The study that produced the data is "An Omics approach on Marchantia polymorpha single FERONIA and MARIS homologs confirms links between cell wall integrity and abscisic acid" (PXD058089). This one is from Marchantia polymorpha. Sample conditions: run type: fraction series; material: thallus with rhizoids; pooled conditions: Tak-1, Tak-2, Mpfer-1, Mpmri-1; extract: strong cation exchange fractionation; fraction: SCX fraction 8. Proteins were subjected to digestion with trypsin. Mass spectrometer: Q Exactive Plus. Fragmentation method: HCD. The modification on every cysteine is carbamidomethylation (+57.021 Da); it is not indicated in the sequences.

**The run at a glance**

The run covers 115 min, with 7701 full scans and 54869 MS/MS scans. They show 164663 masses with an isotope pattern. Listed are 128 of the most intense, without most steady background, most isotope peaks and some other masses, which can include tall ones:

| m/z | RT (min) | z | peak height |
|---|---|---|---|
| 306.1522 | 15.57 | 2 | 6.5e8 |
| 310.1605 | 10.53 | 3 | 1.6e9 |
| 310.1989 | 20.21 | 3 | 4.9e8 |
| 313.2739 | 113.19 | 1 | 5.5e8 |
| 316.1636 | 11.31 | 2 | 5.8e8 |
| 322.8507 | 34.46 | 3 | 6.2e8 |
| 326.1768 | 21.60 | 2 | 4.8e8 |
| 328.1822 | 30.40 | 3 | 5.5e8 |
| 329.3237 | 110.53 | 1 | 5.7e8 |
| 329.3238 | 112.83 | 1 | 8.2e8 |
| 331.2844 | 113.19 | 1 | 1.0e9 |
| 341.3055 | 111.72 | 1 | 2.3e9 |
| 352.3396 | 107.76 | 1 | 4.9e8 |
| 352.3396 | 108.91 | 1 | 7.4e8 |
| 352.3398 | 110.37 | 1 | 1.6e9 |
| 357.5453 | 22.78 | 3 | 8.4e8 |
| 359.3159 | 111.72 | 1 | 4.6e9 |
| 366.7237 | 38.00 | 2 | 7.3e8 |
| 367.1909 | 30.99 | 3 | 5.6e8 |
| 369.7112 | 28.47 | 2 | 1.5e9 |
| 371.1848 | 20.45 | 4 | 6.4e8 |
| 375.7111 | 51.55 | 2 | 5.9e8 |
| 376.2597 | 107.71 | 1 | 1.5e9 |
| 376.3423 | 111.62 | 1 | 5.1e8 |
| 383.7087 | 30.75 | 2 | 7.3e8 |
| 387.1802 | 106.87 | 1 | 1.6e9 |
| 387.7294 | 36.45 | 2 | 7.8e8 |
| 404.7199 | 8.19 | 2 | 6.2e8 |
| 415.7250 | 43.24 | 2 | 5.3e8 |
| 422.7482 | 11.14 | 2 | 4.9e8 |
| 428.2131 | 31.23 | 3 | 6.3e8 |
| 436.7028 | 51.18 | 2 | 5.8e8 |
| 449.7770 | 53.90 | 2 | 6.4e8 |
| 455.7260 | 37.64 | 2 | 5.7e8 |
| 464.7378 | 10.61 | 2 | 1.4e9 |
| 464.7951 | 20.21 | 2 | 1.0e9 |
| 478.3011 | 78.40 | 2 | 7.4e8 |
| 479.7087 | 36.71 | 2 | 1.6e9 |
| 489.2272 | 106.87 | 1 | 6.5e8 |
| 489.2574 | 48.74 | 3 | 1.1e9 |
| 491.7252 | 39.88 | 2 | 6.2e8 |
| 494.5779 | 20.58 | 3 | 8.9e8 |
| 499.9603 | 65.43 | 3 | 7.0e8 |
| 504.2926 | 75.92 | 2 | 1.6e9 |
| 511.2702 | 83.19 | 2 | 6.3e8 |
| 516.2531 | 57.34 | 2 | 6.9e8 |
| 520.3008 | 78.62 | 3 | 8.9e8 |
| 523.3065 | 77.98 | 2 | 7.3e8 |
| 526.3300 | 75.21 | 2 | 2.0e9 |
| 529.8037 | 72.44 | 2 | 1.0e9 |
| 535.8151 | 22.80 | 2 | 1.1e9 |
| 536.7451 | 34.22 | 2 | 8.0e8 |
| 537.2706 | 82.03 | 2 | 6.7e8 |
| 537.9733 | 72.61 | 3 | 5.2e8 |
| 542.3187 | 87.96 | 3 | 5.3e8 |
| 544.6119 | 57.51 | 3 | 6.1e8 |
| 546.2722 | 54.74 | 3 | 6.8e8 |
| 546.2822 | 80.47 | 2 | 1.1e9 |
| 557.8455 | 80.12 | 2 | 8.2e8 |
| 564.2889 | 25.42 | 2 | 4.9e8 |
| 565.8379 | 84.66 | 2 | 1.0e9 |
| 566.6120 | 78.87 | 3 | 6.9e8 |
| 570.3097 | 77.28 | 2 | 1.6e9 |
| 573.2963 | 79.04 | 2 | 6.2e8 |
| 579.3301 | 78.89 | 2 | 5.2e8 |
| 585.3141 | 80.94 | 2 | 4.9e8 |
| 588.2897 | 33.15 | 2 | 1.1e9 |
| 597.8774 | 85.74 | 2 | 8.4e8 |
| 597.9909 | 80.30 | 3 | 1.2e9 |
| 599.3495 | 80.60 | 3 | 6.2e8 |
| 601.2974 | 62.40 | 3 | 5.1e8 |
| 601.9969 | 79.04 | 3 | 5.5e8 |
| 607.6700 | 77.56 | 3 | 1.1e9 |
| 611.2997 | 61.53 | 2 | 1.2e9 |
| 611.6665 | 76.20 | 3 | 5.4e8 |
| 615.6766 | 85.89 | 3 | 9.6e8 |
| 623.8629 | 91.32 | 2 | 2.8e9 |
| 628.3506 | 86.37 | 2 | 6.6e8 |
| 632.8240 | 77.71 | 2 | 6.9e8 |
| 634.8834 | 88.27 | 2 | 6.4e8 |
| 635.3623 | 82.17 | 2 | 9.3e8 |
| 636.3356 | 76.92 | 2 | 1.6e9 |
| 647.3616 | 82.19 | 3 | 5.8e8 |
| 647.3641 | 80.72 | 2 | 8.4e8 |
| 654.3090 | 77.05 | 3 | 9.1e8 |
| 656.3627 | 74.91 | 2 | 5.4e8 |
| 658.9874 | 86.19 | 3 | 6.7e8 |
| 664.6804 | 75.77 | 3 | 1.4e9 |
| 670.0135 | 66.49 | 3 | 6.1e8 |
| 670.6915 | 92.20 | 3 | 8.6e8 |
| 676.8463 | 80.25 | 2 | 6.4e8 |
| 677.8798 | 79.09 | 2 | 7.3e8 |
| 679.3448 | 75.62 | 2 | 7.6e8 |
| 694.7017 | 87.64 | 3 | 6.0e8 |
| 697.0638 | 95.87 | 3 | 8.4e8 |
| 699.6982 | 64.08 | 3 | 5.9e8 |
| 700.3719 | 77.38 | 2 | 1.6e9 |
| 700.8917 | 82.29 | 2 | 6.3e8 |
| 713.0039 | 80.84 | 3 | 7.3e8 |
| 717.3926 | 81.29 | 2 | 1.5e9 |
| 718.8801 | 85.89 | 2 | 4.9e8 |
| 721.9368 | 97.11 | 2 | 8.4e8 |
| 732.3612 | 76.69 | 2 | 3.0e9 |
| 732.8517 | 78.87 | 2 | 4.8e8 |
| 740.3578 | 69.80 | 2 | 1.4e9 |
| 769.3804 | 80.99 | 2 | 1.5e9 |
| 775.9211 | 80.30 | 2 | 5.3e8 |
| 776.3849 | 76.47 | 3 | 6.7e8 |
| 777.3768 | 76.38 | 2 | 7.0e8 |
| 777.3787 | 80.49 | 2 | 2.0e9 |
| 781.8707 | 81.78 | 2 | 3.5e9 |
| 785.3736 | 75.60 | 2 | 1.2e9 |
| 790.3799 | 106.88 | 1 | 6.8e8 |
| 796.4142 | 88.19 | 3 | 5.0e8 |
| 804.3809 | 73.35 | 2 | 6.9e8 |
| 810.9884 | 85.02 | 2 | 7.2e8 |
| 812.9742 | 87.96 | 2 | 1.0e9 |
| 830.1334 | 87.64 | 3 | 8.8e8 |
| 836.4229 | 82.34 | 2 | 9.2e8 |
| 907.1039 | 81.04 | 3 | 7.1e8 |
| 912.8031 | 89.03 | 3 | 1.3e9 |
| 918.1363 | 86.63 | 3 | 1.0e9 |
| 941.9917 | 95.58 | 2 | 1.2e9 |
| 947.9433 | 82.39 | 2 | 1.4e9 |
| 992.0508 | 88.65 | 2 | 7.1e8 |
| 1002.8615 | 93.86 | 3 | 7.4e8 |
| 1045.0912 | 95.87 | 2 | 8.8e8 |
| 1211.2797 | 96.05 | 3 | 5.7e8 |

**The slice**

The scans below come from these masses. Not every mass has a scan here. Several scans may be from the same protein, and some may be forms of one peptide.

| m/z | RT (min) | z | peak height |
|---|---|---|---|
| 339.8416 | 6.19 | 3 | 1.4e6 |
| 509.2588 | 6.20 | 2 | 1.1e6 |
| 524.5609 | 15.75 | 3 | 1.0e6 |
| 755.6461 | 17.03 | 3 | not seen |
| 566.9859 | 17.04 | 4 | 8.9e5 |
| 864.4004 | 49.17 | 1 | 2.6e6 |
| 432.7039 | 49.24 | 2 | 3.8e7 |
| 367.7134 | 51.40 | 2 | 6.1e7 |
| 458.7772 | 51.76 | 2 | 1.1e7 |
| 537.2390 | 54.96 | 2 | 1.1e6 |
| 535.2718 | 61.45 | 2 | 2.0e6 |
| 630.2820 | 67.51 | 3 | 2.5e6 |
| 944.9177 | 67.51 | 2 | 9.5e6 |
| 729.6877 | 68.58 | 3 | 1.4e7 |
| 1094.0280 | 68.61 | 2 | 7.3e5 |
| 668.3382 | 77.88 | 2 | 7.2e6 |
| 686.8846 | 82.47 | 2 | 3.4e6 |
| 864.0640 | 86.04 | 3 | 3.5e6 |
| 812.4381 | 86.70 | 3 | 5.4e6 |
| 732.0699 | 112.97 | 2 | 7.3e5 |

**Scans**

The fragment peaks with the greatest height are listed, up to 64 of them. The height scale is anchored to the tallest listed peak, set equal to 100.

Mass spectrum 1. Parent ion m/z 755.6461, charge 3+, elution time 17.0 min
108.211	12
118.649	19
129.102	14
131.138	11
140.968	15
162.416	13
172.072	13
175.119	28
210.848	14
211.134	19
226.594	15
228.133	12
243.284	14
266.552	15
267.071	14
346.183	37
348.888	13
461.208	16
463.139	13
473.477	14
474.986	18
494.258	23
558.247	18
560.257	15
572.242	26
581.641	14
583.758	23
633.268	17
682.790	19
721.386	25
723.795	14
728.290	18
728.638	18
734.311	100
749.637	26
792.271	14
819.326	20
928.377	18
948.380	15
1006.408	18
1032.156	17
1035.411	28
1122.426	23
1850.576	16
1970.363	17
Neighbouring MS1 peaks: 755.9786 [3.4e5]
Candidates, best first:
1. GRGETM(ox)KDDHSSEWGDDGNR (prob. 90%)
Source protein: Two-component response regulator (Mp_4g20600, A0AAF6BC10)
Annotation: 175.119 = y1, 346.183 = y3, 461.208 = y4, 572.242 = b10++, 633.268 = y6, 723.795 = b13++, 734.311 = parent-CH4SO+++, 749.637 = parent-H2O+++, 819.326 = y7, 948.380 = y8, 1006.408 = b9, 1035.411 = y9, 1122.426 = y10

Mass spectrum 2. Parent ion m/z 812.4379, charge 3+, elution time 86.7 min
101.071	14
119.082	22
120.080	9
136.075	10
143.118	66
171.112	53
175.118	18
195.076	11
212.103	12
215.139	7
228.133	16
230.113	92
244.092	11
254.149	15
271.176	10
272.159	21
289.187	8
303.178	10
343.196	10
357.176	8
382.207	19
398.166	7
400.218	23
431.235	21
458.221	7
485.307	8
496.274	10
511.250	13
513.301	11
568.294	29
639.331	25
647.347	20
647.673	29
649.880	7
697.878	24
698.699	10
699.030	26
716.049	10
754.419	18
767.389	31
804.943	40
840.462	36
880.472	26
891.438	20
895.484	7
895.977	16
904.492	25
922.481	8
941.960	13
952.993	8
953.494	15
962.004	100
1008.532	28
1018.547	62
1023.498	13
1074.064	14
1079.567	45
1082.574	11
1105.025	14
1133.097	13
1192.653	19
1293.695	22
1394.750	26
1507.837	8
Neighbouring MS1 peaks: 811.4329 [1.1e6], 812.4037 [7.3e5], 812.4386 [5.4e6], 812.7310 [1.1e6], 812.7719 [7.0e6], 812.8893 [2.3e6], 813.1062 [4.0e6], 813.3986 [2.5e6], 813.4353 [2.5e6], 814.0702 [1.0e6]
Candidates, best first:
1. GITQIDQATLTTLAQLQAHQQR (prob. 99%)
Source protein: Two-component response regulator (Mp_4g20600, A0AAF6BC10)
Annotation: 101.071 = imm(Q), 143.118 = a2, 171.112 = b2, 175.118 = y1, 212.103 = int TQ-H2O, 215.139 = int IT, 230.113 = int TQ, 244.092 = int DQ, 254.149 = b3-H2O, 272.159 = b3, 303.178 = y2, 343.196 = int ITQ, 357.176 = int QID, 382.207 = b4-H2O, 400.218 = b4, 431.235 = y3, 458.221 = int TQID, 485.307 = a5, 496.274 = b5-NH3, 513.301 = b5, 568.294 = y4, 639.331 = y5, 697.878 = y12++, 754.419 = y13++, 767.389 = y6, 804.943 = y14++, 840.462 = y15++, 880.472 = y7, 895.484 = y16-H2O++, 895.977 = y16-NH3++, 904.492 = y16++, 952.993 = y17-H2O++, 953.494 = y17-NH3++, 962.004 = y17++, 1008.532 = y8, 1018.547 = y18++, 1074.064 = y19-NH3++, 1079.567 = y9, 1082.574 = y19++, 1133.097 = y20++, 1192.653 = y10, 1293.695 = y11, 1394.750 = y12, 1507.837 = y13

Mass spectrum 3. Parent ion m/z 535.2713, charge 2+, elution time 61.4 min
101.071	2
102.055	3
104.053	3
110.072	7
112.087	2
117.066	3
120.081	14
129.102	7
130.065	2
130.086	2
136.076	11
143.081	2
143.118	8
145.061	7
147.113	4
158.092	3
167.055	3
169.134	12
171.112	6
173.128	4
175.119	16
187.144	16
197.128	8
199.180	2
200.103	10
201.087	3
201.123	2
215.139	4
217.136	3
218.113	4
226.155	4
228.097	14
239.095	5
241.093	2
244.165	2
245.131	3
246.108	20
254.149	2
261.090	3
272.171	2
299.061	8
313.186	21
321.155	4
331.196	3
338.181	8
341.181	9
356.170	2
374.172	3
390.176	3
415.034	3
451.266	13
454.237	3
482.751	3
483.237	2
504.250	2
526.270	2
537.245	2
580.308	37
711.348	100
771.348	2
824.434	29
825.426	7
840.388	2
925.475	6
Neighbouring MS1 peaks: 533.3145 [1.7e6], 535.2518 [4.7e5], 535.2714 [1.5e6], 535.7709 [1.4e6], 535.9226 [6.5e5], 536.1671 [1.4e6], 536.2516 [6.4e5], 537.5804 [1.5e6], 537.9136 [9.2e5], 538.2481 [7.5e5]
Candidates, best first:
1. SGTIMEIYR (prob. 99%)
Source protein: Pantothenate kinase 2 (Mp_3g24740, A0AAF6B4G1)
Annotation: 102.055 = imm(E), 104.053 = imm(M), 112.087 = imm(R-NH3), 117.066 = a2, 136.076 = imm(Y), 145.061 = b2, 158.092 = y1-NH3, 175.119 = y1, 187.144 = int TI-CO, 197.128 = int TI-H2O, 215.139 = int TI, 217.136 = int IM-CO, 218.113 = a3, 228.097 = b3-H2O, 245.131 = int IM, 246.108 = b3, 261.090 = int ME, 321.155 = y2-NH3, 338.181 = y2, 341.181 = b4-H2O, 374.172 = int IME, 451.266 = y3, 454.237 = y7-H2O++, 482.751 = y8-H2O++, 483.237 = y8-NH3++, 526.270 = parent-H2O++, 580.308 = y4, 711.348 = y5, 824.434 = y6, 925.475 = y7

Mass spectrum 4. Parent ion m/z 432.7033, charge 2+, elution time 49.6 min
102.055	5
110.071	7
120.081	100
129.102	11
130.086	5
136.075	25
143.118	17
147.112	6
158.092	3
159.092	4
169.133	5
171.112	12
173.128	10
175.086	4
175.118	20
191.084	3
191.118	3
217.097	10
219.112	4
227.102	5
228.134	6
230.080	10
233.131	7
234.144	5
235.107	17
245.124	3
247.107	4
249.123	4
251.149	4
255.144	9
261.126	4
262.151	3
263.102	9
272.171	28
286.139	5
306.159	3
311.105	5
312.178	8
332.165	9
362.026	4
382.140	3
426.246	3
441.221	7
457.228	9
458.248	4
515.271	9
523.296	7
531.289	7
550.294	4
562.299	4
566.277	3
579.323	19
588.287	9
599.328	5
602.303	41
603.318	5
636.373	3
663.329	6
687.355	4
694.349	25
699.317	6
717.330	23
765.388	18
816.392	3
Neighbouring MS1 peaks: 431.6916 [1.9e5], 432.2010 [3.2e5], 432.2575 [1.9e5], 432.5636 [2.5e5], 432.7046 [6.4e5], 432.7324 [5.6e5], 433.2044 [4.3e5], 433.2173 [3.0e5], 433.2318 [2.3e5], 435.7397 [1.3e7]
Candidates, best first:
1. FDSGWPR (prob. 99%)
Source protein: Uncharacterized protein (AXG93_1520s1070, A0A176VGA6)
Annotation: 120.081 = imm(F), 158.092 = y1-NH3, 159.092 = imm(W), 175.118 = y1, 235.107 = a2, 255.144 = y2-NH3, 263.102 = b2, 272.171 = y2, 441.221 = y3-NH3, 458.248 = y3, 515.271 = y4, 602.303 = y5, 699.317 = y6-H2O, 717.330 = y6

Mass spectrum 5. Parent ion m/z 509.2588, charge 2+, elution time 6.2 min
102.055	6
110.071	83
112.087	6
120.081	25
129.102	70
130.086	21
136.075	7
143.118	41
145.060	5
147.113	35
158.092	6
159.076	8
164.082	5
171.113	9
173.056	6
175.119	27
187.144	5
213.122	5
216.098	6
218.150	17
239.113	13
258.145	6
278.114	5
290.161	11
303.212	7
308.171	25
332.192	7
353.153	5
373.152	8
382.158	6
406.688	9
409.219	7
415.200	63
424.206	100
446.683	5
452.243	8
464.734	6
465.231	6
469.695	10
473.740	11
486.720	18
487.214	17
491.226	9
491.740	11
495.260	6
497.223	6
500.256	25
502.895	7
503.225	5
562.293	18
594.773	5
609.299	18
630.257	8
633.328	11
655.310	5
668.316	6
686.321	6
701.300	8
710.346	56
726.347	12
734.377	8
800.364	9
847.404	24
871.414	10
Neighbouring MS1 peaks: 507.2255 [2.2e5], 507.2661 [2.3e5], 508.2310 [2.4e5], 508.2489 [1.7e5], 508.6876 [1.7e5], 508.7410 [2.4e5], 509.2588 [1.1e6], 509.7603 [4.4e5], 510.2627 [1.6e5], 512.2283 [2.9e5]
Candidates, best first:
1. AVHTNYNAK (prob. 99%)
Source protein: Pantothenate kinase 2 (Mp_3g24740, A0AAF6B4G1)
Annotation: 110.071 = imm(H), 129.102 = y1-H2O, 130.086 = y1-NH3, 136.075 = imm(Y), 143.118 = a2, 147.113 = y1, 171.113 = b2, 216.098 = int TN, 218.150 = y2, 239.113 = int HT, 278.114 = int NY, 290.161 = b3-H2O, 308.171 = b3, 332.192 = y3, 409.219 = b4, 415.200 = y7-H2O++, 424.206 = y7++, 464.734 = y8-H2O++, 465.231 = y8-NH3++, 473.740 = y8++, 495.260 = y4, 500.256 = parent-H2O++, 609.299 = y5, 668.316 = b6-H2O, 686.321 = b6, 710.346 = y6, 800.364 = b7, 847.404 = y7

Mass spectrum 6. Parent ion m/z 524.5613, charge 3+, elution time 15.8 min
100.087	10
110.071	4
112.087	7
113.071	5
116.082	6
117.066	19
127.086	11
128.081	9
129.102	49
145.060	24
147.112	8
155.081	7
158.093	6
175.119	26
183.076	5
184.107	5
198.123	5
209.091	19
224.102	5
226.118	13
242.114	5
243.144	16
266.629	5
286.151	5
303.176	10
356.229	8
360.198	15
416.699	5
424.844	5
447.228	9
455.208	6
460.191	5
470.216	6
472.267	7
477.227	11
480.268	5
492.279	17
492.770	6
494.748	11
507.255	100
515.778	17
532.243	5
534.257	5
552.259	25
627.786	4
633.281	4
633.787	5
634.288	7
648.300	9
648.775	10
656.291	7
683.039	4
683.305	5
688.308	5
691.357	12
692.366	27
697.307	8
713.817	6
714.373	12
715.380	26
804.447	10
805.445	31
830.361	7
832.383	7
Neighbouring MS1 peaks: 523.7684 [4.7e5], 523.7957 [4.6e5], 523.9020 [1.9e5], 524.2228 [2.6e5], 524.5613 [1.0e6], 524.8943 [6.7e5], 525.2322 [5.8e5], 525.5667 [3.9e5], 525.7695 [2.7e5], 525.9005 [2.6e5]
Candidates, best first: unassigned

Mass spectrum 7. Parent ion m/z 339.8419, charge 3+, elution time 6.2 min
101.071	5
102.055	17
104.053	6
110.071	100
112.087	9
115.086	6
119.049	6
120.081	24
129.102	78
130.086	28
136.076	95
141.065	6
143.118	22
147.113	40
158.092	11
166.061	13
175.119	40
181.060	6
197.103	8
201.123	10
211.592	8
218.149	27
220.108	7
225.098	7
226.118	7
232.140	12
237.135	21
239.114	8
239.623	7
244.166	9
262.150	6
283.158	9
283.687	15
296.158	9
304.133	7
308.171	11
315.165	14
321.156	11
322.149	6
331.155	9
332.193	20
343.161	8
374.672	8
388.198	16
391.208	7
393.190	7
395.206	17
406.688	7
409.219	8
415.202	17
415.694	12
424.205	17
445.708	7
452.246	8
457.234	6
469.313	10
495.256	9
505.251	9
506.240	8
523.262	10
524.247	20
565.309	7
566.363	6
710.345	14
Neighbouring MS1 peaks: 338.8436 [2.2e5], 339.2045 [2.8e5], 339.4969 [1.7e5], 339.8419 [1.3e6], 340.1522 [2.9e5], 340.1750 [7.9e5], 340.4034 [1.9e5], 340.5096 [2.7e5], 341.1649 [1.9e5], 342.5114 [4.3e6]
The same neutral mass as scan 5, at another charge and at about the same time. The peaks in common include that scan's b3, b4, y1, y2, y3, y4, y6 and y7++.
Candidates, best first:
1. AVHTNYNAK (prob. 99%)
Source protein: Pantothenate kinase 2 (Mp_3g24740, A0AAF6B4G1)
Annotation: 110.071 = imm(H), 129.102 = y1-H2O, 130.086 = y1-NH3, 136.076 = imm(Y), 143.118 = a2, 147.113 = y1, 201.123 = y2-NH3, 218.149 = y2, 237.135 = int VH, 239.114 = int HT, 308.171 = b3, 315.165 = y3-NH3, 332.193 = y3, 391.208 = b4-H2O, 409.219 = b4, 415.202 = y7-H2O++, 415.694 = y7-NH3++, 424.205 = y7++, 495.256 = y4, 505.251 = b5-H2O, 506.240 = b5-NH3, 523.262 = b5, 710.345 = y6

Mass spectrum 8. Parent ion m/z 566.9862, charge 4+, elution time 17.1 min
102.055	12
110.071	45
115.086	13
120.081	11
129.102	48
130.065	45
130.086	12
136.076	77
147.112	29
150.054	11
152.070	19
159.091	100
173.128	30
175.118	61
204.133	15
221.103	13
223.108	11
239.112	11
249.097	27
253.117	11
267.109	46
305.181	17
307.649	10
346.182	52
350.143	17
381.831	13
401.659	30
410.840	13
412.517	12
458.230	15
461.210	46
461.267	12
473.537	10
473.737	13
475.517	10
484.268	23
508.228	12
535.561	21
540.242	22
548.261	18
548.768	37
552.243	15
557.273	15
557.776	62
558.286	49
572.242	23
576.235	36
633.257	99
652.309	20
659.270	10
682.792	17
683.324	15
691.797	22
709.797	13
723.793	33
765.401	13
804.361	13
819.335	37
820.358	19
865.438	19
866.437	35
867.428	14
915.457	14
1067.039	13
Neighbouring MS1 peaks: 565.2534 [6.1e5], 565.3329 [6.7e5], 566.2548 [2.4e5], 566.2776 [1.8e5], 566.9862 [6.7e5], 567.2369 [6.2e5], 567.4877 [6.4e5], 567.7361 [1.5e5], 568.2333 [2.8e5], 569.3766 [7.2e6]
Same neutral mass as scan 1, at another charge and at about the same time. Recurring here: that scan's b10++, b13++, y1, y3, y4, y6 and y7.
Candidates, best first:
1. GRGETM(ox)KDDHSSEWGDDGNR (prob. 90%)
Source protein: Two-component response regulator (Mp_4g20600, A0AAF6BC10)
Annotation: 102.055 = imm(E), 110.071 = imm(H), 159.091 = imm(W), 175.118 = y1, 346.182 = y3, 381.831 = b10+++, 401.659 = y7-NH3++, 410.840 = b11+++, 461.210 = y4, 572.242 = b10++, 576.235 = y5, 633.257 = y6, 659.270 = b12++, 723.793 = b13++, 819.335 = y7

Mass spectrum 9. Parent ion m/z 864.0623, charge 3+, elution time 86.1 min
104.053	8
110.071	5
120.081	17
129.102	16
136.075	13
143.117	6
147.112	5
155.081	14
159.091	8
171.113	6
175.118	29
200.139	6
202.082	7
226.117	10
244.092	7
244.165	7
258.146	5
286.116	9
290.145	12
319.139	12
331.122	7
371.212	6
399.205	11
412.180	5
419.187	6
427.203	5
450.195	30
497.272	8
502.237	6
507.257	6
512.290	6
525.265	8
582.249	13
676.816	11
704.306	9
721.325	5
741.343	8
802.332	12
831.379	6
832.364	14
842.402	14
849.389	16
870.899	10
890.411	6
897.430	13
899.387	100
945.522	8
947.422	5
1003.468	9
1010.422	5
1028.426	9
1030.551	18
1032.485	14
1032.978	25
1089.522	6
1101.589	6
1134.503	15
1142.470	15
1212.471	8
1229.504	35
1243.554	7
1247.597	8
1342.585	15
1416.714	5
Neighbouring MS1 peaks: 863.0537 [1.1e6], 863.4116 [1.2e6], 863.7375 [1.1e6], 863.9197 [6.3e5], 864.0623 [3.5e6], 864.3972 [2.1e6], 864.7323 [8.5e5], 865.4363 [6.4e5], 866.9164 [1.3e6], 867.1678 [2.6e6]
Candidates, best first: not identified

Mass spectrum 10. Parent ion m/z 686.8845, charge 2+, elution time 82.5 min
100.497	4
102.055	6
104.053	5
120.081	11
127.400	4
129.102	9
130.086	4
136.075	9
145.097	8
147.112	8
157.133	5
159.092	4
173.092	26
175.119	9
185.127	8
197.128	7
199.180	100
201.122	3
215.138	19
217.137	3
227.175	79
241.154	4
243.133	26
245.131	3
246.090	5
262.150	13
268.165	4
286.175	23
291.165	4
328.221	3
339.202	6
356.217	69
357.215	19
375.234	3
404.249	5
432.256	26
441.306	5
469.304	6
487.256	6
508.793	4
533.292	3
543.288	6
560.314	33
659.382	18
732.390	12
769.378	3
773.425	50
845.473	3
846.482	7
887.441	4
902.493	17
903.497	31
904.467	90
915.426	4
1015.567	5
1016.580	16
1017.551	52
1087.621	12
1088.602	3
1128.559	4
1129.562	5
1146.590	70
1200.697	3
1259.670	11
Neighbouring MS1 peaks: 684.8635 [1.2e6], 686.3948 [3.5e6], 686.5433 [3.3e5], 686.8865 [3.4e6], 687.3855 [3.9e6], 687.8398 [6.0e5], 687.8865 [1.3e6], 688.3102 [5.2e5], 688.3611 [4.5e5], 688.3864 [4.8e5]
Candidates, best first:
1. ILEIMNVQGLSR (prob. 99%)
Source protein: Two-component response regulator (Mp_4g20600, A0AAF6BC10)
Annotation: 102.055 = imm(E), 104.053 = imm(M), 175.119 = y1, 199.180 = a2, 201.122 = int LS, 215.138 = int LE-CO, 217.137 = int IM-CO, 227.175 = b2, 243.133 = int LE, 245.131 = int IM, 246.090 = int MN, 262.150 = y2, 328.221 = a3, 356.217 = b3, 375.234 = y3, 432.256 = y4, 441.306 = a4, 469.304 = b4, 487.256 = int LEIM, 543.288 = y5-NH3, 560.314 = y5, 659.382 = y6, 773.425 = y7, 887.441 = y8-NH3, 904.467 = y8, 1017.551 = y9, 1129.562 = y10-NH3, 1146.590 = y10, 1259.670 = y11
Likely also present: TALALGIAQELGSK, 2+, precursor 686.40. Ions: 147.112 = y1, 173.092 = b2, 286.175 = b3, 291.165 = y3, 357.215 = b4, 404.249 = y4, 533.292 = y5, 732.390 = y7, 845.473 = y8, 902.493 = y9

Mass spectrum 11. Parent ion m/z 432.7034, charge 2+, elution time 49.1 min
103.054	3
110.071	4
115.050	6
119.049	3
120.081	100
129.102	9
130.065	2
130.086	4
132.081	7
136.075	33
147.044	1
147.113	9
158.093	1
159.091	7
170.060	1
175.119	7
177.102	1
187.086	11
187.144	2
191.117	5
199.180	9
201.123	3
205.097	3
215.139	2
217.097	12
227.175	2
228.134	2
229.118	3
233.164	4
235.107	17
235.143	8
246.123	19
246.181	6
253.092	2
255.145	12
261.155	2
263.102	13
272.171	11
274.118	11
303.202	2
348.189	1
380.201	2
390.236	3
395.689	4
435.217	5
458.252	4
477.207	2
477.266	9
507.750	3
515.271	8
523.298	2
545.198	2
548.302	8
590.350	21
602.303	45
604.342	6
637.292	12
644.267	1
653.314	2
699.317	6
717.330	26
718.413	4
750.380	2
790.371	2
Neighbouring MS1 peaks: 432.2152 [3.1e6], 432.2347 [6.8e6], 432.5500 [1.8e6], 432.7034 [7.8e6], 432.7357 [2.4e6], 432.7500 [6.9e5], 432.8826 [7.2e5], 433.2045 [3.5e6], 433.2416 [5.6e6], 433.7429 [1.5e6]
Same precursor as scan 4. The peaks in common include that scan's b2, y1, y2, y3, y4, y5 and y6.
Candidates, best first:
1. FDSGWPR (prob. 99%)
Source protein: Uncharacterized protein (AXG93_1520s1070, A0A176VGA6)
Annotation: 120.081 = imm(F), 158.093 = y1-NH3, 159.091 = imm(W), 175.119 = y1, 235.107 = a2, 255.145 = y2-NH3, 263.102 = b2, 272.171 = y2, 458.252 = y3, 515.271 = y4, 602.303 = y5, 699.317 = y6-H2O, 717.330 = y6
Likely also present: FGILSSNK, 2+, precursor 433.24. Ions: 147.113 = y1, 205.097 = b2, 261.155 = y2, 348.189 = y3, 435.217 = y4, 548.302 = y5, 718.413 = y7

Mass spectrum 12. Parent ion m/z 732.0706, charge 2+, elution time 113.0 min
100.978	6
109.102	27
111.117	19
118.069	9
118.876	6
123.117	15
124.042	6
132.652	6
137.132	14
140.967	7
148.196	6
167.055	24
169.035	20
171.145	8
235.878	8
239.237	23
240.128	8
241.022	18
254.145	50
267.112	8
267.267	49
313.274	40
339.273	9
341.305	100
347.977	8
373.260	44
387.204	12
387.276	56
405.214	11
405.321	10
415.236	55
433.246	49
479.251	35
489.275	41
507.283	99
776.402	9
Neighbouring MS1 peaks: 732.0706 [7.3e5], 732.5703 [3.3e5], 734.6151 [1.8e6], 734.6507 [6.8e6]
Candidates, best first: no reliable match

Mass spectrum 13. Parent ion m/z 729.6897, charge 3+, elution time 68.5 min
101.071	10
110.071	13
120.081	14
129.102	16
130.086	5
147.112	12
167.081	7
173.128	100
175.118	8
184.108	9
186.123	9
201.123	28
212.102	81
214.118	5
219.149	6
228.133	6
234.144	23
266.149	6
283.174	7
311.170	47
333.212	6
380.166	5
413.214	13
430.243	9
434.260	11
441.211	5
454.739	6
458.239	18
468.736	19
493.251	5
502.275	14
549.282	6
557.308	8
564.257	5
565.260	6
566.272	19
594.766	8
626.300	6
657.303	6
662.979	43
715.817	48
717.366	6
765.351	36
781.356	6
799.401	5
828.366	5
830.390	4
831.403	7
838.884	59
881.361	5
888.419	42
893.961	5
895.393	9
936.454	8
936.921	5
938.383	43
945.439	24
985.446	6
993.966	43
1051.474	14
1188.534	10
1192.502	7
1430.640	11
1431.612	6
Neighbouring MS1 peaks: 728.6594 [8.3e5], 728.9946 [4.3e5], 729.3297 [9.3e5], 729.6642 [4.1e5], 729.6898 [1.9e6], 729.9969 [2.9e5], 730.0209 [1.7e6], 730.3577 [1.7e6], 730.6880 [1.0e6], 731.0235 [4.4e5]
Candidates, best first:
1. TVPNVFVGGQHIGGCDDTVSK (prob. 99%)
Source protein: Glutaredoxin domain-containing protein (Mp_5g00480, A0AAF6BDG7)
Annotation: 101.071 = imm(Q), 110.071 = imm(H), 120.081 = imm(F), 129.102 = y1-H2O, 130.086 = y1-NH3, 147.112 = y1, 173.128 = a2, 184.108 = int PN-CO, 186.123 = int NV-CO, 201.123 = b2, 212.102 = int PN, 214.118 = int NV, 228.133 = int IGG, 234.144 = y2, 311.170 = int VPN, 333.212 = y3, 380.166 = int GGQH, 434.260 = y4, 458.239 = int PNVF, 549.282 = y5, 557.308 = int PNVFV, 594.766 = y11++, 662.979 = y19+++, 715.817 = y14++, 765.351 = y15++, 838.884 = y16++, 881.361 = y8, 888.419 = y17++, 936.921 = y18-NH3++, 938.383 = y9, 945.439 = y18++, 985.446 = y19-NH3++, 993.966 = y19++, 1051.474 = y10, 1188.534 = y11

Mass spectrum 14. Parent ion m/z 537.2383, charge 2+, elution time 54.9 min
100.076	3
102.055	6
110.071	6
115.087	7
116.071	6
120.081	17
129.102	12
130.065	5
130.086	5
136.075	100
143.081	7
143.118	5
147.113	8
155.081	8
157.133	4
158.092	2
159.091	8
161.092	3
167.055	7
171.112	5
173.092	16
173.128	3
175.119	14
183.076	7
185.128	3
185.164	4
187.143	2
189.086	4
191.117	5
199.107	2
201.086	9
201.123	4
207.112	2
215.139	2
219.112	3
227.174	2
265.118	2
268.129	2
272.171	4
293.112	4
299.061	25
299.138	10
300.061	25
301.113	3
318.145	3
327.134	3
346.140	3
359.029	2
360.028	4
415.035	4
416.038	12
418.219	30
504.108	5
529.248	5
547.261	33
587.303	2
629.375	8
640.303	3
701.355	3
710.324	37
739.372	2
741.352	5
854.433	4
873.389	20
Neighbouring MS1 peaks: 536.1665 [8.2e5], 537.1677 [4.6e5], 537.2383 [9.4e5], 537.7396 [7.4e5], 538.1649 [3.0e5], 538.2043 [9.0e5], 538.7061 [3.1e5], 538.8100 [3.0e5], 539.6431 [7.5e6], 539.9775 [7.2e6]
Candidates, best first:
1. EAYYEGWR (prob. 99%)
Source protein: Pantothenate kinase 2 (Mp_3g24740, A0AAF6B4G1)
Annotation: 102.055 = a1, 136.075 = imm(Y), 158.092 = y1-NH3, 159.091 = imm(W), 173.092 = a2, 175.119 = y1, 183.076 = b2-H2O, 201.086 = b2, 265.118 = int YE-CO, 293.112 = int YE, 299.138 = int YY-CO, 327.134 = int YY, 346.140 = b3-H2O, 418.219 = y3, 529.248 = y4-H2O, 547.261 = y4, 710.324 = y5, 873.389 = y6

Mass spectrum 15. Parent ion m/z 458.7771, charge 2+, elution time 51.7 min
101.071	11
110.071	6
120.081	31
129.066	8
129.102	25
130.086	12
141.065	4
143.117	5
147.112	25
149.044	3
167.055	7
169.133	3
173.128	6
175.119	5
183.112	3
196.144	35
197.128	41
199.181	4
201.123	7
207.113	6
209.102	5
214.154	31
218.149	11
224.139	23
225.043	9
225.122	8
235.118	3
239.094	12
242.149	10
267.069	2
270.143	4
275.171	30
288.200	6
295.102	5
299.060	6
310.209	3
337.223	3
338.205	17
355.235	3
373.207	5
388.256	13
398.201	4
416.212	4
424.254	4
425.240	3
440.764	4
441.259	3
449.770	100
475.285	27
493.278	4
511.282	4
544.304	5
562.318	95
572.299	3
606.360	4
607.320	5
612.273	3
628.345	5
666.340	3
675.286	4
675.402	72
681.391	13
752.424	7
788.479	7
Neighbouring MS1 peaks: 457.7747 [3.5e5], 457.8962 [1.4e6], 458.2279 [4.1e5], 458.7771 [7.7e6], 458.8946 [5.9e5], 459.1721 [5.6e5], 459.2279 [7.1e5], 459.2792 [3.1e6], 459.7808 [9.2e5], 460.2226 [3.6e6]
Candidates, best first:
1. QLLSSLGAK (prob. 99%)
Source protein: Glutaredoxin domain-containing protein (Mp_5g00480, A0AAF6BDG7)
Annotation: 101.071 = a1, 129.066 = int GA, 129.102 = y1-H2O, 130.086 = y1-NH3, 147.112 = y1, 201.123 = y2-NH3, 214.154 = a2, 218.149 = y2, 224.139 = b2-H2O, 225.122 = b2-NH3, 242.149 = b2, 275.171 = y3, 337.223 = b3-H2O, 338.205 = y7++, 355.235 = b3, 388.256 = y4, 424.254 = b4-H2O, 425.240 = b4-NH3, 449.770 = parent-H2O++, 475.285 = y5, 511.282 = b5-H2O, 544.304 = y6-H2O, 562.318 = y6, 675.402 = y7, 681.391 = b7-H2O, 752.424 = b8-H2O, 788.479 = y8

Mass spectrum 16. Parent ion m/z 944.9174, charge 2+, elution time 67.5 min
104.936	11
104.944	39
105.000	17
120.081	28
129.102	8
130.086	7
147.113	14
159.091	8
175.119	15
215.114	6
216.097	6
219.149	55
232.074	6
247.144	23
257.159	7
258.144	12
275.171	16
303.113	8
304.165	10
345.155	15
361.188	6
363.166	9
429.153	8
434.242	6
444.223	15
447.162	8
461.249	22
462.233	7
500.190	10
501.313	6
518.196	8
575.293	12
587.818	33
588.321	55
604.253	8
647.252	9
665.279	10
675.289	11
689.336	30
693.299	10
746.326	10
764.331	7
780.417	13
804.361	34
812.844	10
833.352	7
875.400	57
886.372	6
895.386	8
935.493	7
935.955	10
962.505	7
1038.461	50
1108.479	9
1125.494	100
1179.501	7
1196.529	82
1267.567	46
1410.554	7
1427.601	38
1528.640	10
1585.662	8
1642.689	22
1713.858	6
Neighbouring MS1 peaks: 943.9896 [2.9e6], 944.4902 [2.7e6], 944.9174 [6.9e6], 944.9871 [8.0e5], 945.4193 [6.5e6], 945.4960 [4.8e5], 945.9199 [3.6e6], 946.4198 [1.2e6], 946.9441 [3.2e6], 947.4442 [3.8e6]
Candidates, best first:
1. VFGGTCAASYADNNWQK (prob. 99%)
Source protein: Uncharacterized protein (AXG93_1520s1070, A0A176VGA6)
Annotation: 120.081 = imm(F), 129.102 = y1-H2O, 130.086 = y1-NH3, 147.113 = y1, 159.091 = imm(W), 216.097 = int GGT, 219.149 = a2, 232.074 = int CA, 247.144 = b2, 257.159 = y2-H2O, 258.144 = y2-NH3, 275.171 = y2, 303.113 = int CAA, 304.165 = b3, 361.188 = b4, 363.166 = int FGGT, 434.242 = a5, 444.223 = b5-H2O, 461.249 = y3, 462.233 = b5, 575.293 = y4, 604.253 = b6-H2O, 675.289 = b7-H2O, 689.336 = y5, 693.299 = b7, 746.326 = b8-H2O, 764.331 = b8, 804.361 = y6, 812.844 = y15-H2O++, 833.352 = b9-H2O, 875.400 = y7, 886.372 = y16-H2O++, 895.386 = y16++, 1038.461 = y8, 1125.494 = y9, 1179.501 = y10-NH3, 1196.529 = y10, 1267.567 = y11, 1427.601 = y12, 1528.640 = y13, 1585.662 = y14, 1642.689 = y15

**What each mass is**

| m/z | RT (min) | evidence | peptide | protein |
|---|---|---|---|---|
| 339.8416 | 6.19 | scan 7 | AVHTNYNAK | Pantothenate kinase 2 (A0AAF6B4G1) |
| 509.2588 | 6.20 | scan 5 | AVHTNYNAK | Pantothenate kinase 2 (A0AAF6B4G1) |
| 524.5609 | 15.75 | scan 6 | unknown | - |
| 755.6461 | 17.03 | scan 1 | GRGETM(ox)KDDHSSEWGDDGNR | Two-component response regulator (A0AAF6BC10) |
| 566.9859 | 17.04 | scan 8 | GRGETM(ox)KDDHSSEWGDDGNR | Two-component response regulator (A0AAF6BC10) |
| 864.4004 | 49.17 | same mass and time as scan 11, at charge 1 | FDSGWPR | Uncharacterized protein (A0A176VGA6) |
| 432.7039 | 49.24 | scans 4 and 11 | FDSGWPR | Uncharacterized protein (A0A176VGA6) |
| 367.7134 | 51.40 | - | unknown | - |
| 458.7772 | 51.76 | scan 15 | QLLSSLGAK | Glutaredoxin domain-containing protein (A0AAF6BDG7) |
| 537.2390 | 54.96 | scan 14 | EAYYEGWR | Pantothenate kinase 2 (A0AAF6B4G1) |
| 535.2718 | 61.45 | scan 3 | SGTIMEIYR | Pantothenate kinase 2 (A0AAF6B4G1) |
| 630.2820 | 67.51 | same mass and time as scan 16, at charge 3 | VFGGTCAASYADNNWQK | Uncharacterized protein (A0A176VGA6) |
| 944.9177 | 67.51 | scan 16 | VFGGTCAASYADNNWQK | Uncharacterized protein (A0A176VGA6) |
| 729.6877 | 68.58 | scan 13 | TVPNVFVGGQHIGGCDDTVSK | Glutaredoxin domain-containing protein (A0AAF6BDG7) |
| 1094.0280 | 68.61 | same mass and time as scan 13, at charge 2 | TVPNVFVGGQHIGGCDDTVSK | Glutaredoxin domain-containing protein (A0AAF6BDG7) |
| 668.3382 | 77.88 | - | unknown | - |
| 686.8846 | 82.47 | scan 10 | ILEIMNVQGLSR | Two-component response regulator (A0AAF6BC10) |
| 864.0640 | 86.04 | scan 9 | unknown | - |
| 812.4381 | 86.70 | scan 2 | GITQIDQATLTTLAQLQAHQQR | Two-component response regulator (A0AAF6BC10) |
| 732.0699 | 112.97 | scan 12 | unknown | - |

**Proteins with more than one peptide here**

- Scans 1, 2, 8 and 10: 3 peptides of Two-component response regulator (Mp_4g20600, A0AAF6BC10). These scans cover residues 165-184, 248-259 and 374-395 of its 579 residues.
- Scans 3, 5, 7 and 14: 3 peptides of Pantothenate kinase 2 (Mp_3g24740, A0AAF6B4G1). These scans cover residues 93-100, 676-684 and 854-862 of its 904 residues.
- Scans 4, 11 and 16: 2 peptides of Uncharacterized protein (AXG93_1520s1070, A0A176VGA6). These scans cover residues 38-54 and 60-66 of its 85 residues.
- Scans 13 and 15: 2 peptides of Glutaredoxin domain-containing protein (Mp_5g00480, A0AAF6BDG7). These scans cover residues 31-39 and 66-86 of its 102 residues.